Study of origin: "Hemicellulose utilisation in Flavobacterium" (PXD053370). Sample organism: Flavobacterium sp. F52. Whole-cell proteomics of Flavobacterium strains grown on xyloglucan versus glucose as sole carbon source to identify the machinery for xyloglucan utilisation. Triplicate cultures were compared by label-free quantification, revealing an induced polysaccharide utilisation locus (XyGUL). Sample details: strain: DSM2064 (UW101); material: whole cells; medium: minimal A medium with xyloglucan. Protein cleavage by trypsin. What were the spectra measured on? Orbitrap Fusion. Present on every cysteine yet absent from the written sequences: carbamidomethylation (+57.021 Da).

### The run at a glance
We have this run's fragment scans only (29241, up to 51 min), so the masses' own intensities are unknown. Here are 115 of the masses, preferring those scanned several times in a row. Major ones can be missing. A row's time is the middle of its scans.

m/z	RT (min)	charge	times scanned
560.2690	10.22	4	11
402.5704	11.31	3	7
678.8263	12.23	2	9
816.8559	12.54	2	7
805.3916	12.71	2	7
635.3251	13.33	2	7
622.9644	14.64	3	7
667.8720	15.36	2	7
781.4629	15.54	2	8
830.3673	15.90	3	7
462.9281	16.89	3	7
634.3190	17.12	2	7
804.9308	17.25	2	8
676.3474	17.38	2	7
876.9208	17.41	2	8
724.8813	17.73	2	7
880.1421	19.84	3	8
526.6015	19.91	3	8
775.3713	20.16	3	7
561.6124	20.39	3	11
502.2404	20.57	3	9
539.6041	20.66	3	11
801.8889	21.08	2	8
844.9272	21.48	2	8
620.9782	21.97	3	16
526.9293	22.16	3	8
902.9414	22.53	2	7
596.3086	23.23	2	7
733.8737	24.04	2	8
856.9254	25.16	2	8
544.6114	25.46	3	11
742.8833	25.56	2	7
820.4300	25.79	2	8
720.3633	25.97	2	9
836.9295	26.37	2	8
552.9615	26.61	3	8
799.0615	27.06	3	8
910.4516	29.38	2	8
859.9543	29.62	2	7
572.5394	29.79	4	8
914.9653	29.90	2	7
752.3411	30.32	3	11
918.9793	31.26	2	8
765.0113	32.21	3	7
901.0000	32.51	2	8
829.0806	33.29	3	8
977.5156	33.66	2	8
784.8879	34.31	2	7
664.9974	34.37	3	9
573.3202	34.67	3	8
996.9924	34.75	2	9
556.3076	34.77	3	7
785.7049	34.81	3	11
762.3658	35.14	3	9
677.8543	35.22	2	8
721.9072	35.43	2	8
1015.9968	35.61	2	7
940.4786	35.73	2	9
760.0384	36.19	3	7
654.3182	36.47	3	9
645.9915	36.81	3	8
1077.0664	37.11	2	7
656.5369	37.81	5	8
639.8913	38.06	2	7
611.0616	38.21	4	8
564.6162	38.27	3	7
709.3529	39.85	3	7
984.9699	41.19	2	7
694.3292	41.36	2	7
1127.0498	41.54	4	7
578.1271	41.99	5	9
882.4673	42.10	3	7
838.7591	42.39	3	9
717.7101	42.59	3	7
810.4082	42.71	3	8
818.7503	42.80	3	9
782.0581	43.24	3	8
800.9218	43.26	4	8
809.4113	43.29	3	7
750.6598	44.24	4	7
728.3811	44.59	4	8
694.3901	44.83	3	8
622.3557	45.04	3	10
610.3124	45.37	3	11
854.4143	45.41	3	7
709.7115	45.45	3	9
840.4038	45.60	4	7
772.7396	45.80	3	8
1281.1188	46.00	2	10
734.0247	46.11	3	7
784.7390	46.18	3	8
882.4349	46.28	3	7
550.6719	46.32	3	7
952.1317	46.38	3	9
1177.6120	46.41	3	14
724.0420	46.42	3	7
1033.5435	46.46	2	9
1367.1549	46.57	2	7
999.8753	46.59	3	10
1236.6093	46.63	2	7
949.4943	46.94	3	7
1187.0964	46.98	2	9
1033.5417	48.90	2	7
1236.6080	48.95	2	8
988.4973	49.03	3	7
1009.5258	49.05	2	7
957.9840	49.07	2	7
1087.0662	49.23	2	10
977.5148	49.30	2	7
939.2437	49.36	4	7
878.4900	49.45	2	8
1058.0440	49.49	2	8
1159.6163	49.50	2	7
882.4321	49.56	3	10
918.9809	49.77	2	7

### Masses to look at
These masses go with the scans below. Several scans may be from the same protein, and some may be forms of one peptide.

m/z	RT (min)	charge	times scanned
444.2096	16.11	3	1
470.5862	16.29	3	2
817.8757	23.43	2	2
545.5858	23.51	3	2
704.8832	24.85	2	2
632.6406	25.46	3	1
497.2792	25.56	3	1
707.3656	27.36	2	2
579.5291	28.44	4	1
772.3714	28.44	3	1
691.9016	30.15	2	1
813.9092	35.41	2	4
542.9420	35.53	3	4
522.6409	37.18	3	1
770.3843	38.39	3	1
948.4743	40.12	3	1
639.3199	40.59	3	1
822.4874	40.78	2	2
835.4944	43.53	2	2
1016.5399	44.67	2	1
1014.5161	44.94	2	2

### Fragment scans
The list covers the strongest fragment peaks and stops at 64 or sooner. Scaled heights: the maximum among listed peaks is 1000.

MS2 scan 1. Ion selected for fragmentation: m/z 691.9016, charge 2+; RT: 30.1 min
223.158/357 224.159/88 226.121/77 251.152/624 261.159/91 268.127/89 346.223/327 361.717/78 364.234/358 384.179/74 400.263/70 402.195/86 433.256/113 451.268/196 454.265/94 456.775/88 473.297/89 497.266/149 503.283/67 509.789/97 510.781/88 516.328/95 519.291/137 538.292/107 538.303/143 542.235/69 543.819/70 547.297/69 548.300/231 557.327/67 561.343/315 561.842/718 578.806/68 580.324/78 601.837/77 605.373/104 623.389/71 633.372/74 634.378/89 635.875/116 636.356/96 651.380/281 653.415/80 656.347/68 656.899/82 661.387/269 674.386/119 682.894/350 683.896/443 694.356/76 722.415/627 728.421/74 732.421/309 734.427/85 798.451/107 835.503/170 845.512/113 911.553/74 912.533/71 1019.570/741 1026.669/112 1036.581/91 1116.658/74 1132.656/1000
Peak labels: 548.30 (y(5)) | 661.39 (y(6)) | 732.42 (y(7)) | 845.51 (y(8)) | 1019.57 (y(10)) | 1132.66 (y(11)) | 251.15 (b(2)) | 364.23 (b(3)) | 451.27 (b(4)) | 538.30 (b(5)) | 651.38 (b(6)) | 722.42 (b(7)) | 361.72 (b(7)^2) | 835.50 (b(8)) | 1036.58 (b(10)) | 346.22 (b(3)-H2O) | 433.26 (b(4)-H2O) | 633.37 (b(6)-H2O) | 509.79 (b(10)-H2O^2) | 223.16 (a(2)) | 623.39 (a(6)) | 682.89 (precursor-H2O^2) | 402.20 (int(NSIS)) | 224.16 (a(2) 13C)
Potential peptides:
1) HLLSSIALNSISK - secure, 99%

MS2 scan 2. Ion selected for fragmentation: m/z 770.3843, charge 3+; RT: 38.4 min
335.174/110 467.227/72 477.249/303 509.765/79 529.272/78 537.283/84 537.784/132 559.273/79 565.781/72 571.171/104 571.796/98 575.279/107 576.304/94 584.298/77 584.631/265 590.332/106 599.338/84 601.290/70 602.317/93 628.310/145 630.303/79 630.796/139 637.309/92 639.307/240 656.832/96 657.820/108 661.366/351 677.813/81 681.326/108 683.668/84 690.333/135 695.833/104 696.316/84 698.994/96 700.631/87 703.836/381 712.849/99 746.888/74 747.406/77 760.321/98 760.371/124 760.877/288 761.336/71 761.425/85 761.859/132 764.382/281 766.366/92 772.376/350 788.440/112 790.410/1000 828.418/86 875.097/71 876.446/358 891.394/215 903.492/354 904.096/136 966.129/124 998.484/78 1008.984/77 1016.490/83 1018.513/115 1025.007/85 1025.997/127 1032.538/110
Peak labels: 335.17 (y(3)) | 477.25 (y(5)) | 590.33 (y(6)) | 661.37 (y(7)) | 790.41 (y(8)) | 903.49 (y(9)) | 1032.54 (y(10)) | 1025.01 (y(18)^2) | 683.67 (y(18)^3) | 1018.51 (b(8)) | 509.77 (b(8)^2) | 575.28 (b(9)^2) | 639.31 (b(10)^2) | 703.84 (b(11)^2) | 760.37 (b(12)^2) | 1016.49 (b(18)^2) | 571.80 (y(11)-H2O^2) | 637.31 (y(12)-H2O^2) | 766.37 (y(14)-H2O^2) | 630.30 (b(10)-H2O^2) | 630.80 (b(10)-NH3^2) | 764.38 (precursor-H2O^3)
Potential peptides:
1) FLNKKEEEMQEIEALAAGMK - secure, 99%

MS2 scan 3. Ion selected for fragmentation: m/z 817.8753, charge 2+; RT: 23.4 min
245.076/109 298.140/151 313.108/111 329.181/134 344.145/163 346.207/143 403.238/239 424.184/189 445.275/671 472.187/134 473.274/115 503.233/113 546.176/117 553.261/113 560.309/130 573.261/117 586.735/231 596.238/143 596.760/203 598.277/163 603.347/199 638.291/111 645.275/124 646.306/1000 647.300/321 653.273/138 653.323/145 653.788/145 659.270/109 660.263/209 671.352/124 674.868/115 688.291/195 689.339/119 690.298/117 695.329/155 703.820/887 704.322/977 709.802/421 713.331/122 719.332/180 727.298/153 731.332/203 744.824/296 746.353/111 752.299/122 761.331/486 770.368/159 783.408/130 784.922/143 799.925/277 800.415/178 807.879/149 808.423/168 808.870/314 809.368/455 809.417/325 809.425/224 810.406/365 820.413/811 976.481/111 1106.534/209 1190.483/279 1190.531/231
Peak labels: 346.21 (y(3)) | 445.28 (y(4)) | 560.31 (y(5)) | 689.34 (y(6)) | 976.48 (y(8)) | 553.26 (y(9)^2) | 646.31 (y(10)^2) | 703.82 (y(11)^2) | 761.33 (y(12)^2) | 344.15 (b(3)) | 659.27 (b(5)) | 1190.48 (b(9)) | 645.28 (b(10)^2) | 744.82 (b(12)^2) | 329.18 (y(3)-NH3) | 586.74 (b(9)-H2O^2) | 808.87 (precursor-H2O^2) | 809.37 (precursor-NH3^2) | 704.32 (y(11)^2 13C)
Potential peptides:
1) IDDWEMREDVQAK - secure, 99%

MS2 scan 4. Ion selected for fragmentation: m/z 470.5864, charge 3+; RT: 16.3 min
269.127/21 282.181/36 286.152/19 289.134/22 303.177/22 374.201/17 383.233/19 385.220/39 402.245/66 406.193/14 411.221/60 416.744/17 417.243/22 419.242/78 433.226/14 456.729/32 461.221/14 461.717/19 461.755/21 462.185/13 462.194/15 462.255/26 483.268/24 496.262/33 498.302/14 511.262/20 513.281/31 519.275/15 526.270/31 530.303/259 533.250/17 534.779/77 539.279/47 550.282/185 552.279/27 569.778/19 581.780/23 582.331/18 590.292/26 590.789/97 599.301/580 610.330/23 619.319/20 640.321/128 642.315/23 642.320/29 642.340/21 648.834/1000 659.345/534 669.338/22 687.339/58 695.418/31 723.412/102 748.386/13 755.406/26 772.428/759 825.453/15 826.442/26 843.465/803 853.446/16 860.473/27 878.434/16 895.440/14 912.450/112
Peak labels: 419.24 (y(3)) | 550.28 (y(4)) | 687.34 (y(5)) | 912.45 (y(7)) | 456.73 (y(7)^2) | 534.78 (y(8)^2) | 599.30 (y(9)^2) | 648.83 (y(10)^2) | 498.30 (b(4)) | 723.41 (b(6)) | 860.47 (b(7)) | 496.26 (b(8)^2) | 289.13 (y(2)-NH3) | 526.27 (y(8)-NH3^2) | 590.29 (y(9)-H2O^2) | 590.79 (y(9)-NH3^2) | 640.32 (y(10)-NH3^2) | 695.42 (a(6)) | 286.15 (int(ER)) | 385.22 (int(VER)) | 511.26 (int(ERPQ)) | 519.28 (int(RPQH))
Potential peptides:
1) IVERPQHMLMR - secure, 99%

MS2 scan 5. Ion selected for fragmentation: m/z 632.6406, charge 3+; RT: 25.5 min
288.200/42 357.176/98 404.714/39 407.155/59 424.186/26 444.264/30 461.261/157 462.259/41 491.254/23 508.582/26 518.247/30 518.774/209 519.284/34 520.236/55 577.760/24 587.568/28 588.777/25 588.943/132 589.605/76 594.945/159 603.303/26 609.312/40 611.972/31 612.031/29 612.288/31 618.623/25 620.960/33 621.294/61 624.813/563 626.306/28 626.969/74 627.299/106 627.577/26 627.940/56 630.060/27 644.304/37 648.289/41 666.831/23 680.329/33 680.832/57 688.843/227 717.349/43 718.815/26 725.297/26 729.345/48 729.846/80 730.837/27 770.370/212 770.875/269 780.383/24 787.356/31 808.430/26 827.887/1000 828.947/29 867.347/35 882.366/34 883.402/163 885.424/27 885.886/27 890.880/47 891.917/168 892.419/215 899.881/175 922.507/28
Peak labels: 808.43 (y(6)) | 404.71 (y(6)^2) | 461.26 (y(7)^2) | 518.77 (y(8)^2) | 624.81 (y(10)^2) | 688.84 (y(11)^2) | 770.37 (y(12)^2) | 827.89 (y(13)^2) | 891.92 (y(14)^2) | 594.95 (y(14)^3) | 357.18 (b(3)) | 520.24 (b(4)) | 680.33 (y(11)-NH3^2) | 883.40 (y(14)-NH3^2) | 626.97 (precursor-NH3^3) | 407.16 (int(QDY)) | 627.30 (precursor-NH3^3 13C) | 770.88 (y(12)^2 13C) | 892.42 (y(14)^2 13C)
Potential peptides:
1) IQDYQPDDLPWHGRR - secure, 99%

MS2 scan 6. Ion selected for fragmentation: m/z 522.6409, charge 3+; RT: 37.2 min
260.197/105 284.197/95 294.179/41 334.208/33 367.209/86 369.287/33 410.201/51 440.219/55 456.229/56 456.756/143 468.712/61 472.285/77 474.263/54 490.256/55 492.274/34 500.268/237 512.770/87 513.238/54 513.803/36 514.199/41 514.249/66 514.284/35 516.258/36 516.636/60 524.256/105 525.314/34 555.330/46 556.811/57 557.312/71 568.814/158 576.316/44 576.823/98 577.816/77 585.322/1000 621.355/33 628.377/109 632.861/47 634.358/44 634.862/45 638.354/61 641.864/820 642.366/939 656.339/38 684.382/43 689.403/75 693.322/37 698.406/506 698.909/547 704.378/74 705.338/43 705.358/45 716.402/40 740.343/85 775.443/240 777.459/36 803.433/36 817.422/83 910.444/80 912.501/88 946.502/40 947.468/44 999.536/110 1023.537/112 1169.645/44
Peak labels: 260.20 (y(2)) | 628.38 (y(5)) | 775.44 (y(6)) | 912.50 (y(7)) | 456.76 (y(7)^2) | 999.54 (y(8)) | 500.27 (y(8)^2) | 556.81 (y(9)^2) | 1169.65 (y(10)) | 585.32 (y(10)^2) | 641.86 (y(11)^2) | 698.41 (y(12)^2) | 284.20 (b(3)) | 576.32 (y(10)-H2O^2) | 632.86 (y(11)-H2O^2) | 689.40 (y(12)-H2O^2) | 516.64 (precursor-H2O^3) | 516.26 (int(FRPD)) | 557.31 (y(9)^2 13C) | 642.37 (y(11)^2 13C) | 698.91 (y(12)^2 13C)
Potential peptides:
1) GLLLGLSHFRPDLK - secure, 99%

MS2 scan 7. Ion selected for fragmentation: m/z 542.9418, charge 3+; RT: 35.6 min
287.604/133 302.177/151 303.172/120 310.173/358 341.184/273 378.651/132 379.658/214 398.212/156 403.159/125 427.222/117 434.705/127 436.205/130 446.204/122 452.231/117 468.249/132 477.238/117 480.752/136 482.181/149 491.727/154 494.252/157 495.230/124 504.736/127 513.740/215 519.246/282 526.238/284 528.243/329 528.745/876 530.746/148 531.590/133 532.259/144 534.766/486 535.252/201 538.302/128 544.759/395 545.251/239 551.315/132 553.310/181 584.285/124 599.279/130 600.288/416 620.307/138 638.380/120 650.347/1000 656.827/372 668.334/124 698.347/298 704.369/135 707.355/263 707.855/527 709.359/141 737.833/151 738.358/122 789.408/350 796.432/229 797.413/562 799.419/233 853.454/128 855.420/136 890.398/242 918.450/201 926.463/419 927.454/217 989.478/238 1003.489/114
Peak labels: 310.17 (y(2)) | 650.35 (y(5)) | 797.41 (y(6)) | 926.46 (y(7)) | 600.29 (y(9)^2) | 656.83 (y(10)^2) | 707.36 (y(11)^2) | 698.35 (y(11)-H2O^2) | 403.16 (int(SWE))
Potential peptides:
1) NVTLSWEFPKDYK - secure, 99%

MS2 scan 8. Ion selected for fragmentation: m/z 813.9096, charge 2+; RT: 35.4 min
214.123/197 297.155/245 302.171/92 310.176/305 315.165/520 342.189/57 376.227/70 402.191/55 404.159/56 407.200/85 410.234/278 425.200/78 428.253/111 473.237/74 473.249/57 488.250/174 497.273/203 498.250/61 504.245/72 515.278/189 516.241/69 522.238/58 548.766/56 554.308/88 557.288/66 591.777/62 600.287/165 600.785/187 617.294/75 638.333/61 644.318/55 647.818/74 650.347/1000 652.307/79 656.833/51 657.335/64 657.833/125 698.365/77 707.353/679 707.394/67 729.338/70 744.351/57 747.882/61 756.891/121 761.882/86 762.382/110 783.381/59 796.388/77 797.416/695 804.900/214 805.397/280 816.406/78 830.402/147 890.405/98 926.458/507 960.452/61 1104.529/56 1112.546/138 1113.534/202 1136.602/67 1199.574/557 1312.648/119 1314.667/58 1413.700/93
The same neutral mass as scan 7, at another charge and at about the same time. The peaks in common include that scan's y(2), y(5), y(6), y(7), y(9)^2, y(10)^2 and y(11)^2.
Peak labels: 310.18 (y(2)) | 425.20 (y(3)) | 650.35 (y(5)) | 797.42 (y(6)) | 926.46 (y(7)) | 1112.55 (y(8)) | 1199.57 (y(9)) | 600.29 (y(9)^2) | 1312.65 (y(10)) | 656.83 (y(10)^2) | 1413.70 (y(11)) | 707.35 (y(11)^2) | 756.89 (y(12)^2) | 214.12 (b(2)) | 315.17 (b(3)) | 428.25 (b(4)) | 515.28 (b(5)) | 830.40 (b(7)) | 407.20 (y(3)-H2O) | 591.78 (y(9)-NH3^2) | 647.82 (y(10)-H2O^2) | 747.88 (y(12)-H2O^2) | 297.16 (b(3)-H2O) | 410.23 (b(4)-H2O) | 497.27 (b(5)-H2O) | 498.25 (b(5)-NH3) | 960.45 (b(8)-NH3) | 804.90 (precursor-H2O^2) | 805.40 (precursor-NH3^2) | 302.17 (int(TLS)) | 488.25 (int(TLSW)) | 504.25 (int(PKDY)) | 516.24 (int(LSWE)) | 600.79 (y(9)^2 13C) | 657.34 (y(10)^2 13C)
Potential peptides:
1) NVTLSWEFPKDYK - secure, 99%

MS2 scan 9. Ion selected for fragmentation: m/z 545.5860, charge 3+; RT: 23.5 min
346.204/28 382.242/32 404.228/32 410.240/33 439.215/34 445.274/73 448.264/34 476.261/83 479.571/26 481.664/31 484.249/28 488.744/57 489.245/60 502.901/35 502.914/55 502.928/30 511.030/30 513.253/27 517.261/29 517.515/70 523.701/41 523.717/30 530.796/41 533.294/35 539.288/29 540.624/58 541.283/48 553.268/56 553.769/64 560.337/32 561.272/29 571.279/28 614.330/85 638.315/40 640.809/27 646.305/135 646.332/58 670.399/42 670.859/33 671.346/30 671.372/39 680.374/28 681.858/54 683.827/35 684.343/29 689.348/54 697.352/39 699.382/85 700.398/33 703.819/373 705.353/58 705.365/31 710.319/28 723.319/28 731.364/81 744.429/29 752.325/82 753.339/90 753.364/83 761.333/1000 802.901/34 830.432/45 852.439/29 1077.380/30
The same neutral mass as scan 3, in a different charge state and at about the same time. The peaks in common include scan 3's y(3), y(4), y(6), y(9)^2, y(10)^2, y(11)^2 and y(12)^2.
Peak labels: 346.20 (y(3)) | 445.27 (y(4)) | 689.35 (y(6)) | 488.74 (y(8)^2) | 553.27 (y(9)^2) | 646.31 (y(10)^2) | 703.82 (y(11)^2) | 761.33 (y(12)^2) | 752.33 (y(12)-H2O^2) | 489.25 (y(8)^2 13C) | 553.77 (y(9)^2 13C)
Potential peptides:
1) IDDWEMREDVQAK - secure, 99%

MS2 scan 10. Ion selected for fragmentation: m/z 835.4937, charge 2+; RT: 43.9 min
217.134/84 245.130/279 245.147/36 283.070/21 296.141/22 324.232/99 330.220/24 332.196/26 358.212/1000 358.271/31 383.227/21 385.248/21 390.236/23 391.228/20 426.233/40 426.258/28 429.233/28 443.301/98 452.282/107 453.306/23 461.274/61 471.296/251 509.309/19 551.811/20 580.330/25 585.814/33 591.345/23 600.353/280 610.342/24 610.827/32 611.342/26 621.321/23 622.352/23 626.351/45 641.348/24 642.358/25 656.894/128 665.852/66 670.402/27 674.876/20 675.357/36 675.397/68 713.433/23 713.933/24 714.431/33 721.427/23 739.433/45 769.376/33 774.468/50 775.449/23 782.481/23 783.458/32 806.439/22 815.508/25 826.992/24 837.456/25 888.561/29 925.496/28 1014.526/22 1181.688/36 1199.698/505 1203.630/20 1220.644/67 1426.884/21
Peak labels: 390.24 (y(3)) | 461.27 (y(4)) | 675.40 (y(6)) | 774.47 (y(7)) | 1199.70 (y(11)) | 600.35 (y(11)^2) | 656.89 (y(12)^2) | 713.43 (y(13)^2) | 245.13 (b(2)) | 358.21 (b(3)) | 471.30 (b(4)) | 1181.69 (y(11)-H2O) | 591.35 (y(11)-H2O^2) | 217.13 (a(2)) | 330.22 (a(3)) | 443.30 (a(4)) | 826.99 (precursor-NH3^2) | 426.23 (int(LPSQ)) | 626.35 (int(PSQLVT)) | 713.93 (y(13)^2 13C) | 714.43 (y(13)^2 13C2)
Potential peptides:
1) [Delta:H(2)C(2)]-AFLLPSQLVTIADKK - probable, 90%

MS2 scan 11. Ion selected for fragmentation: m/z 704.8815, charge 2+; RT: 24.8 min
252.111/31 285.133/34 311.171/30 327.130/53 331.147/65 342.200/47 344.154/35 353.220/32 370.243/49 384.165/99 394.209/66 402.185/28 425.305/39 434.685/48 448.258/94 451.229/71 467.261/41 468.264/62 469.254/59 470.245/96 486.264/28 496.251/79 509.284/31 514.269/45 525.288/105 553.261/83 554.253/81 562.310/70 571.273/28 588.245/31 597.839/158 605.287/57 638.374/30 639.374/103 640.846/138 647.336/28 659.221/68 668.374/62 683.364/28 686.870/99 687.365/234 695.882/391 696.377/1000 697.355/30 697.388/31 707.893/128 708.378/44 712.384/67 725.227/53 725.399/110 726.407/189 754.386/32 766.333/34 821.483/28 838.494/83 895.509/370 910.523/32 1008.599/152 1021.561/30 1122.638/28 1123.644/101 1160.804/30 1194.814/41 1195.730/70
Peak labels: 525.29 (y(4)) | 638.37 (y(5)) | 725.40 (y(6)) | 838.49 (y(7)) | 895.51 (y(8)) | 448.26 (y(8)^2) | 1008.60 (y(9)) | 1122.64 (y(11)) | 640.85 (y(13)^2) | 344.15 (b(4)) | 514.27 (b(6)) | 571.27 (b(7)) | 1021.56 (b(11)) | 708.38 (y(6)-NH3) | 327.13 (b(4)-NH3) | 496.25 (b(6)-H2O) | 554.25 (b(7)-NH3) | 754.39 (b(9)-NH3) | 486.26 (a(6)) | 695.88 (precursor-H2O^2) | 696.38 (precursor-NH3^2) | 252.11 (int(HN))
Potential peptides:
1) QSAGGIGLSIHNVR - secure, 99%

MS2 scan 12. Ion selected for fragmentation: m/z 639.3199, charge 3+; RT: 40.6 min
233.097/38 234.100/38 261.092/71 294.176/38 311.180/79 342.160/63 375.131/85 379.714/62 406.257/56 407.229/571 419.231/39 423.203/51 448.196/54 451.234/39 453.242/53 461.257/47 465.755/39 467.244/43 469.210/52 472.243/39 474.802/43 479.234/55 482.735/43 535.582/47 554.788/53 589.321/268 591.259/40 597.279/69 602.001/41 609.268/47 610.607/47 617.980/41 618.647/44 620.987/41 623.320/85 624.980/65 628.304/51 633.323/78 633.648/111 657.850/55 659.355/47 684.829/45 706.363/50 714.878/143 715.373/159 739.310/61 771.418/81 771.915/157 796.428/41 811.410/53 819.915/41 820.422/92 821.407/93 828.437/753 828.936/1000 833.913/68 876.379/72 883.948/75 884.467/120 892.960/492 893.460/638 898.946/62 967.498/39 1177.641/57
Peak labels: 407.23 (y(3)) | 820.42 (y(6)) | 967.50 (y(7)) | 1177.64 (y(9)) | 589.32 (y(9)^2) | 657.85 (y(10)^2) | 714.88 (y(11)^2) | 771.42 (y(12)^2) | 828.44 (y(13)^2) | 892.96 (y(14)^2) | 261.09 (b(2)) | 375.13 (b(3)) | 739.31 (b(6)) | 706.36 (y(11)-NH3^2) | 819.92 (y(13)-NH3^2) | 883.95 (y(14)-H2O^2) | 597.28 (b(10)-NH3^2) | 233.10 (a(2)) | 633.32 (precursor-H2O^3) | 633.65 (precursor-NH3^3) | 448.20 (int(FNW)) | 479.23 (int(NINH)) | 715.37 (y(11)^2 13C) | 828.94 (y(13)^2 13C) | 893.46 (y(14)^2 13C)
Potential peptides:
1) MENINHPLFNWIPYK - secure, 99%

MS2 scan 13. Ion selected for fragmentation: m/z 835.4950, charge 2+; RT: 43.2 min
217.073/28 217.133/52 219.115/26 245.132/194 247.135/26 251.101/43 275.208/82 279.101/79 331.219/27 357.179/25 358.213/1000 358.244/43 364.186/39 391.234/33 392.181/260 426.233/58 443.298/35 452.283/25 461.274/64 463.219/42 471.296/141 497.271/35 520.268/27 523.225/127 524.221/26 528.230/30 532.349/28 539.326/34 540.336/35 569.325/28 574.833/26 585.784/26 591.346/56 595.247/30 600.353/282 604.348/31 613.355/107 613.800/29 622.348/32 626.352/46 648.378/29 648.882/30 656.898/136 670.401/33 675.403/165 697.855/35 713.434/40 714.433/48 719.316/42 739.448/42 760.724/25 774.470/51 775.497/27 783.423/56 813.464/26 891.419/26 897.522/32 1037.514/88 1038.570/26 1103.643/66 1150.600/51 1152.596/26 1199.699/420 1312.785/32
The same precursor as scan 10. Recurring here: that scan's b(4), y(4), y(6), y(7), y(11), y(11)^2, y(12)^2 and y(13)^2.
Peak labels: 275.21 (y(2)) | 461.27 (y(4)) | 675.40 (y(6)) | 774.47 (y(7)) | 1199.70 (y(11)) | 600.35 (y(11)^2) | 1312.79 (y(12)) | 656.90 (y(12)^2) | 713.43 (y(13)^2) | 245.13 (b(2)) | 358.21 (b(3)) | 471.30 (b(4)) | 591.35 (y(11)-H2O^2) | 648.38 (y(12)-NH3^2) | 217.13 (a(2)) | 426.23 (int(LPSQ)) | 626.35 (int(PSQLVT)) | 648.88 (y(12)-NH3^2 13C)
Potential peptides:
1) [Delta:H(2)C(2)]-AFLLPSQLVTIADKK - probable, 90%

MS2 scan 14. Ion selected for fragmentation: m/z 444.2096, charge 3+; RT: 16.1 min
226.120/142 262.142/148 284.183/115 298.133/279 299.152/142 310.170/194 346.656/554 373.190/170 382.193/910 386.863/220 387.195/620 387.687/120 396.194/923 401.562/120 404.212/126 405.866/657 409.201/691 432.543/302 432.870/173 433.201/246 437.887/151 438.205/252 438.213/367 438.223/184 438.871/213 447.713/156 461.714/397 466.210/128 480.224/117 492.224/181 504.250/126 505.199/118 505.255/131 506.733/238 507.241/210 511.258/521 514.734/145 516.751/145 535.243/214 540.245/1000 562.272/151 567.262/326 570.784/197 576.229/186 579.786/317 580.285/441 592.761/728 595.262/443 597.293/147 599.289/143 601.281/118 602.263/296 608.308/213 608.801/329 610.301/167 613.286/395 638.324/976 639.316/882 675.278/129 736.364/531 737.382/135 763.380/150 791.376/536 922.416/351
Peak labels: 262.14 (y(2)) | 409.20 (y(3)) | 540.25 (y(4)) | 639.32 (y(5)) | 736.36 (y(6)) | 511.26 (y(8)^2) | 579.79 (y(9)^2) | 386.86 (y(9)^3) | 608.31 (y(10)^2) | 405.87 (y(10)^3) | 466.21 (b(4)) | 595.26 (b(5)) | 298.13 (b(5)^2) | 346.66 (b(6)^2) | 791.38 (b(7)) | 396.19 (b(7)^2) | 922.42 (b(8)) | 461.71 (b(8)^2) | 535.24 (b(9)^2) | 592.76 (b(10)^2) | 570.78 (y(9)-H2O^2) | 599.29 (y(10)-H2O^2) | 675.28 (b(6)-NH3) | 387.20 (b(7)-H2O^2) | 387.69 (b(7)-NH3^2) | 567.26 (a(5)) | 763.38 (a(7)) | 438.21 (precursor-H2O^3) | 580.29 (y(9)^2 13C)
Potential peptides:
1) DGHREPVMFDK - secure, 99%

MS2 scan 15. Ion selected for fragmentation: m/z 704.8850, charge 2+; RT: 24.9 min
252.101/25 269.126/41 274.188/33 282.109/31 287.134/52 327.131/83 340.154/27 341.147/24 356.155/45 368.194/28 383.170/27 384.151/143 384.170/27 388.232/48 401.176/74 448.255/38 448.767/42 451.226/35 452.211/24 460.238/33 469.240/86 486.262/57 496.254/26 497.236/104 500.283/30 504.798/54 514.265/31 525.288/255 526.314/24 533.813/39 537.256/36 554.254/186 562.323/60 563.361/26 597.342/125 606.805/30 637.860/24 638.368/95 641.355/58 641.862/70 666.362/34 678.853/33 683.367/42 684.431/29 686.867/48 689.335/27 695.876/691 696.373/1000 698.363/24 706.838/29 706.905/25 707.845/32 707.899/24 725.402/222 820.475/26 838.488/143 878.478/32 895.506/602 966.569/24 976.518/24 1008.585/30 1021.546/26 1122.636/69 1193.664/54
The same precursor as scan 11 and at about the same time. Shared peaks include that scan's y(4), y(5), y(6), y(7), y(8), y(8)^2, y(9) and y(11).
Peak labels: 274.19 (y(2)) | 388.23 (y(3)) | 525.29 (y(4)) | 638.37 (y(5)) | 725.40 (y(6)) | 838.49 (y(7)) | 895.51 (y(8)) | 448.26 (y(8)^2) | 1008.59 (y(9)) | 504.80 (y(9)^2) | 1122.64 (y(11)) | 1193.66 (y(12)) | 597.34 (y(12)^2) | 287.13 (b(3)) | 401.18 (b(5)) | 514.27 (b(6)) | 1021.55 (b(11)) | 820.48 (y(7)-H2O) | 878.48 (y(8)-NH3) | 269.13 (b(3)-H2O) | 327.13 (b(4)-NH3) | 383.17 (b(5)-H2O) | 384.15 (b(5)-NH3) | 496.25 (b(6)-H2O) | 497.24 (b(6)-NH3) | 554.25 (b(7)-NH3) | 666.36 (b(8)-H2O) | 486.26 (a(6)) | 695.88 (precursor-H2O^2) | 696.37 (precursor-NH3^2)
Potential peptides:
1) QSAGGIGLSIHNVR - secure, 99%

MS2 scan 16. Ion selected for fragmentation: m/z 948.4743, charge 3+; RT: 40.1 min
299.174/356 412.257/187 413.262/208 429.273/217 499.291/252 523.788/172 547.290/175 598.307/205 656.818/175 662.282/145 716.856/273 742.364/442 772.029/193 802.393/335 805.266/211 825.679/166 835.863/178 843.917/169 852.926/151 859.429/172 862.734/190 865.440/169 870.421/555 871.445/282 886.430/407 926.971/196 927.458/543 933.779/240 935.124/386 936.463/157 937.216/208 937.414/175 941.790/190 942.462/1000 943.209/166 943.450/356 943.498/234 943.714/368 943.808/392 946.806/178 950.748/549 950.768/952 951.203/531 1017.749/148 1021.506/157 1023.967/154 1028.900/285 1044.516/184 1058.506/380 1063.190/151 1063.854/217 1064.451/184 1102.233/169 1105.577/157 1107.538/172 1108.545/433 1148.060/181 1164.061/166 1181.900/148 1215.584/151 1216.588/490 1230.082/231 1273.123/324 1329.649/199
Peak labels: 1107.54 (y(19)^2) | 1215.58 (y(21)^2) | 299.17 (b(3)) | 412.26 (b(4)) | 499.29 (b(5)) | 941.79 (precursor-H2O^3)
Potential peptides:
1) IANLSEVDYVVTEVDPSDEKLQSYK at M+2 - uncertain, 55%

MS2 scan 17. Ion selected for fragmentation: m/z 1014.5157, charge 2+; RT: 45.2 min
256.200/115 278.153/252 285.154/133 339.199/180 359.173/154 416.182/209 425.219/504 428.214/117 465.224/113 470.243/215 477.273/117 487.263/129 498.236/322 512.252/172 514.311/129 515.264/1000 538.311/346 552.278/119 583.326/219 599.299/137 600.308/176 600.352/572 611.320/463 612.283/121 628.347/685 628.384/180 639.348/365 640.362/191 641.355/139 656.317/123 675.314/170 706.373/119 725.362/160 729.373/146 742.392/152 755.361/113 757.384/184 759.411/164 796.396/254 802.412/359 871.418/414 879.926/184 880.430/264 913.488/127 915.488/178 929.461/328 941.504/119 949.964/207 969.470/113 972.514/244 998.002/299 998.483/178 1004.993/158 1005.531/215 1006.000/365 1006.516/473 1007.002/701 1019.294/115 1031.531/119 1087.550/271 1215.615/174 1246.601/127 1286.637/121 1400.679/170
Peak labels: 278.15 (y(2)) | 425.22 (y(3)) | 538.31 (y(4)) | 639.35 (y(5)) | 802.41 (y(6)) | 915.49 (y(7)) | 972.51 (y(8)) | 1087.55 (y(9)) | 1215.62 (y(10)) | 1286.64 (y(11)) | 1400.68 (y(12)) | 757.38 (y(13)^2) | 879.93 (y(15)^2) | 929.46 (y(16)^2) | 515.26 (b(5)) | 628.35 (b(6)) | 742.39 (b(7)) | 941.50 (b(9)) | 599.30 (y(10)-H2O^2) | 871.42 (y(15)-NH3^2) | 498.24 (b(5)-NH3) | 611.32 (b(6)-NH3) | 725.36 (b(7)-NH3) | 796.40 (b(8)-NH3) | 600.35 (a(6)) | 913.49 (a(9)) | 1006.00 (precursor-NH3^2) | 359.17 (int(NMI)) | 880.43 (y(15)^2 13C)
Potential peptides:
1) GLVNMINAQDGLYTLFMK - secure, 99%

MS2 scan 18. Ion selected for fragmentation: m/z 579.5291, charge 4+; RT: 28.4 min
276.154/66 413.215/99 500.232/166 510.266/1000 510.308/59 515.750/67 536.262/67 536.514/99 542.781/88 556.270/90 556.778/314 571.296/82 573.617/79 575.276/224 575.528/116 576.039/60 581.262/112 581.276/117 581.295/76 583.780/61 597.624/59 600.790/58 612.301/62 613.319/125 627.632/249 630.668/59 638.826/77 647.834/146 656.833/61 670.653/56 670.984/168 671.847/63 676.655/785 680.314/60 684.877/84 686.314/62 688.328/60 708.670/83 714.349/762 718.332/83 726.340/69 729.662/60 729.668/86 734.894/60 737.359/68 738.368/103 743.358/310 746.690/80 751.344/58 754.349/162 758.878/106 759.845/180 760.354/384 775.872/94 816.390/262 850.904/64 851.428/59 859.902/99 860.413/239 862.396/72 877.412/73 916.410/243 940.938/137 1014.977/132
Peak labels: 276.15 (y(2)) | 413.22 (y(3)) | 510.27 (y(4)) | 916.41 (y(7)) | 583.78 (y(9)^2) | 940.94 (y(15)^2) | 627.63 (y(15)^3) | 676.66 (y(16)^3) | 714.35 (y(17)^3) | 743.36 (y(18)^3) | 575.28 (b(10)^2)
Potential peptides:
1) SSLFNTDRIDHLYQDPHEK - secure, 99%

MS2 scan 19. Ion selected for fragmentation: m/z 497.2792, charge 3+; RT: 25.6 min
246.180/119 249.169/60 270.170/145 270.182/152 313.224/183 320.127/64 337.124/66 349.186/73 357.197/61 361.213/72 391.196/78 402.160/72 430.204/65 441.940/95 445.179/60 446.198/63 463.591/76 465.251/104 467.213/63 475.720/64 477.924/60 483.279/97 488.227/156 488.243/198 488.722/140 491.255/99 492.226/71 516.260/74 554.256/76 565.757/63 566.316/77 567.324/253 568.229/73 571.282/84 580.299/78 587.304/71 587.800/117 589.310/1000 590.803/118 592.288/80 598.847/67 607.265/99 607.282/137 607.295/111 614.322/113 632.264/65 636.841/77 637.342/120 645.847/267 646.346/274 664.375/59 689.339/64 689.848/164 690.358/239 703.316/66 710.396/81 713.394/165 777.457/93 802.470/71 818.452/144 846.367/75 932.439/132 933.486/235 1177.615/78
Peak labels: 246.18 (y(2)) | 361.21 (y(3)) | 589.31 (y(5)) | 690.36 (y(6)) | 818.45 (y(7)) | 933.49 (y(8)) | 1177.62 (y(10)) | 645.85 (y(11)^2) | 313.22 (b(3)) | 580.30 (y(10)-H2O^2) | 636.84 (y(11)-H2O^2) | 637.34 (y(11)-NH3^2) | 270.17 (b(5)-H2O^2) | 614.32 (b(11)-NH3^2) | 391.20 (int(FDK)) | 646.35 (y(11)^2 13C)
Potential peptides:
1) AKLPFDKTDLDVK - secure, 99%

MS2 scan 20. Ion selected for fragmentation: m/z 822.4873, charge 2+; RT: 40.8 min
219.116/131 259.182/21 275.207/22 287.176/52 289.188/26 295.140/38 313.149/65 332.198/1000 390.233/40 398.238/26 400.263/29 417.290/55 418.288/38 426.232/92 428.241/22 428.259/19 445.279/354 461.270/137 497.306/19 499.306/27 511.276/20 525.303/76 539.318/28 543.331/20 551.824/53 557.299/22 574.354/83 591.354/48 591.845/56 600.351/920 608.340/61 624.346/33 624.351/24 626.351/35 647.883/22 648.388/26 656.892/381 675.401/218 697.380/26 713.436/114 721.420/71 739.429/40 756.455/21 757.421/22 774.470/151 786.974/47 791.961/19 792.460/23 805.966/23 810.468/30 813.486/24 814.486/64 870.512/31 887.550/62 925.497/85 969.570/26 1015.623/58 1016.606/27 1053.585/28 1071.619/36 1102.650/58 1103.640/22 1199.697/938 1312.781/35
Against scan 10, this peptide measures about 26.01 Da lighter. Shared peaks include scan 10's y(3), y(4), y(6), y(7), y(11), y(11)^2, y(12)^2 and y(13)^2. Moved by the same mass: scan 10's b(3) to 332.20, b(4) to 445.28.
Peak labels: 275.21 (y(2)) | 390.23 (y(3)) | 461.27 (y(4)) | 574.35 (y(5)) | 675.40 (y(6)) | 774.47 (y(7)) | 887.55 (y(8)) | 1102.65 (y(10)) | 551.82 (y(10)^2) | 1199.70 (y(11)) | 600.35 (y(11)^2) | 1312.78 (y(12)) | 656.89 (y(12)^2) | 713.44 (y(13)^2) | 786.97 (y(14)^2) | 332.20 (b(3)) | 445.28 (b(4)) | 757.42 (b(7)) | 870.51 (b(8)) | 969.57 (b(9)) | 756.46 (y(7)-H2O) | 499.31 (y(9)-H2O^2) | 647.88 (y(12)-H2O^2) | 1053.59 (b(10)-NH3) | 813.49 (precursor-H2O^2) | 295.14 (int(PSQ-H2O)) | 313.15 (int(PSQ)) | 426.23 (int(LPSQ)) | 525.30 (int(PSQLV)) | 626.35 (int(PSQLVT)) | 648.39 (y(12)-H2O^2 13C)
Potential peptides:
1) AFLLPSQLVTIADKK - secure, 99%

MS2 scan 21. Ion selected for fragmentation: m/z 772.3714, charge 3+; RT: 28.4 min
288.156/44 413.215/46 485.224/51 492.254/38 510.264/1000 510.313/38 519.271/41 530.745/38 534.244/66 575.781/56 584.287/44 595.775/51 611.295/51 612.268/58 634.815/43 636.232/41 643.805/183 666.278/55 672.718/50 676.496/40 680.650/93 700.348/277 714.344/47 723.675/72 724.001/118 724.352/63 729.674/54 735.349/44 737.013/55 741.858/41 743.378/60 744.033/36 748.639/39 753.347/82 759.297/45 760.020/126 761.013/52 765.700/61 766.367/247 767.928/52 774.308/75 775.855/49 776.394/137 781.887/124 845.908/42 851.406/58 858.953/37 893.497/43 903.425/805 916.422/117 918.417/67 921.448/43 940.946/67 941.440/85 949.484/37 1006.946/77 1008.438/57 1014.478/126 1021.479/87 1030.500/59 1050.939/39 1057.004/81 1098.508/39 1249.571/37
Same neutral mass as scan 18, at another charge and at about the same time. Shared peaks include that scan's y(3), y(4), y(7) and y(15)^2.
Peak labels: 413.22 (y(3)) | 510.26 (y(4)) | 753.35 (y(6)) | 916.42 (y(7)) | 940.95 (y(15)^2) | 1014.48 (y(16)^2) | 288.16 (b(3)) | 921.45 (b(8)) | 643.81 (b(11)^2) | 700.35 (b(12)^2) | 781.89 (b(13)^2) | 845.91 (b(14)^2) | 903.43 (b(15)^2) | 492.25 (y(4)-H2O) | 735.35 (y(6)-H2O) | 634.82 (b(11)-H2O^2) | 766.37 (precursor-H2O^3) | 941.44 (y(15)^2 13C)
Potential peptides:
1) SSLFNTDRIDHLYQDPHEK - secure, 99%

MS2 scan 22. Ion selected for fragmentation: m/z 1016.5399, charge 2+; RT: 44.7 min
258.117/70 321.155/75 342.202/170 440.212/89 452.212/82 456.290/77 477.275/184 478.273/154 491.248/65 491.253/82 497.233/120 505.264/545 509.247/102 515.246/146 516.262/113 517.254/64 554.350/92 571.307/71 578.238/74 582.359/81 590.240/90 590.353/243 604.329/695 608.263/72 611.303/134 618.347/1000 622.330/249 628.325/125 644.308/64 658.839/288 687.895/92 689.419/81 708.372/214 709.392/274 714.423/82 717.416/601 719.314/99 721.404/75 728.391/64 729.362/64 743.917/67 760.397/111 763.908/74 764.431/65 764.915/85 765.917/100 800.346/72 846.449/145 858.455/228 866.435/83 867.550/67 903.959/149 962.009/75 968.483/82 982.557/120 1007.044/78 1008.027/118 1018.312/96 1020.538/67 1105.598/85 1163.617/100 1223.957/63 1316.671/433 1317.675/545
Peak labels: -
Potential peptides: no reliable match
A peptide near this m/z would explain some peaks: LLDYIVPDFVHVLYNGR, 2+, precursor 1017.05. Ions: 342.20 (b(3)) | 505.26 (b(4)) | 509.25 (y(4)) | 618.35 (b(5)) | 622.33 (y(5)) | 717.42 (b(6)) | 721.40 (y(6)) | 858.46 (y(7)) | 1316.67 (y(11))

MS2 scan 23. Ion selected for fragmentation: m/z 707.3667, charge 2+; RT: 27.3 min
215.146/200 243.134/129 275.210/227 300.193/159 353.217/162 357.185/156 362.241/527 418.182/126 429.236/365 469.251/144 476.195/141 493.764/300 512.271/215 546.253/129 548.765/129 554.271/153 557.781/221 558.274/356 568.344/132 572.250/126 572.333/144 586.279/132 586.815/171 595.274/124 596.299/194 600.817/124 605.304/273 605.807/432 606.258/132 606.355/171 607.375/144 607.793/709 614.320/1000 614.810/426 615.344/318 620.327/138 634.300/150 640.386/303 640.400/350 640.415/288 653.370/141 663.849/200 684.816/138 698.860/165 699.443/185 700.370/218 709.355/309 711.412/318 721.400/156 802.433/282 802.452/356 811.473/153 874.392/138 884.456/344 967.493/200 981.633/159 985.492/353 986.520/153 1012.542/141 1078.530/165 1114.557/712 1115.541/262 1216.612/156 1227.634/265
Peak labels: 275.21 (y(2)) | 362.24 (y(3)) | 606.36 (y(5)) | 721.40 (y(6)) | 884.46 (y(7)) | 985.49 (y(8)) | 1114.56 (y(9)) | 557.78 (y(9)^2) | 1227.63 (y(10)) | 614.32 (y(10)^2) | 663.85 (y(11)^2) | 300.19 (b(3)) | 429.24 (b(4)) | 967.49 (y(8)-H2O) | 548.77 (y(9)-H2O^2) | 605.30 (y(10)-H2O^2) | 605.81 (y(10)-NH3^2) | 512.27 (b(5)-H2O) | 698.86 (precursor-NH3^2)
Potential peptides:
1) SVIETYDLMSKK - secure, 99%

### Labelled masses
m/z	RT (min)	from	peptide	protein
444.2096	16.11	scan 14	DGHREPVMFDK	nrdA
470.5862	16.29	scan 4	IVERPQHMLMR	nrdA
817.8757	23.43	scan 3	IDDWEMREDVQAK	-
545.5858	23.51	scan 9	IDDWEMREDVQAK	-
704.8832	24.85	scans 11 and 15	QSAGGIGLSIHNVR	nrdA
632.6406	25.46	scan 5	IQDYQPDDLPWHGRR	-
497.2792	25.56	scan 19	AKLPFDKTDLDVK	uxaB
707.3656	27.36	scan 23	SVIETYDLMSKK	nrdA
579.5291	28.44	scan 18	SSLFNTDRIDHLYQDPHEK	-
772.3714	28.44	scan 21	SSLFNTDRIDHLYQDPHEK	-
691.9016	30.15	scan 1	HLLSSIALNSISK	uxaB
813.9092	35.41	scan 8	NVTLSWEFPKDYK	-
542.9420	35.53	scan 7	NVTLSWEFPKDYK	-
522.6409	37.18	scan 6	GLLLGLSHFRPDLK	-
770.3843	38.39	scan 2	FLNKKEEEMQEIEALAAGMK	-
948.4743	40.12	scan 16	IANLSEVDYVVTEVDPSDEKLQSYK at M+2 (uncertain)	-
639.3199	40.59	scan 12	MENINHPLFNWIPYK	-
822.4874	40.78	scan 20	AFLLPSQLVTIADKK	-
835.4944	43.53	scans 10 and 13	[Delta:H(2)C(2)]-AFLLPSQLVTIADKK	-
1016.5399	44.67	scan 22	not assigned	-
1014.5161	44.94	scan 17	GLVNMINAQDGLYTLFMK	uxaB

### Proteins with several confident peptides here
- Scans 1, 17 and 19: 3 peptides of Altronate oxidoreductase (uxaB, A0AAC9D216, Flavobacterium anhuiense). These scans cover residues 58-75, 257-269 and 354-366 of its 482 residues.
- Scans 4, 11, 14, 15 and 23: 4 peptides of Ribonucleoside-diphosphate reductase (nrdA, A0AAC9D1U4, Flavobacterium anhuiense). These scans cover residues 7-17, 162-172, 184-195 and 242-255 of its 797 residues.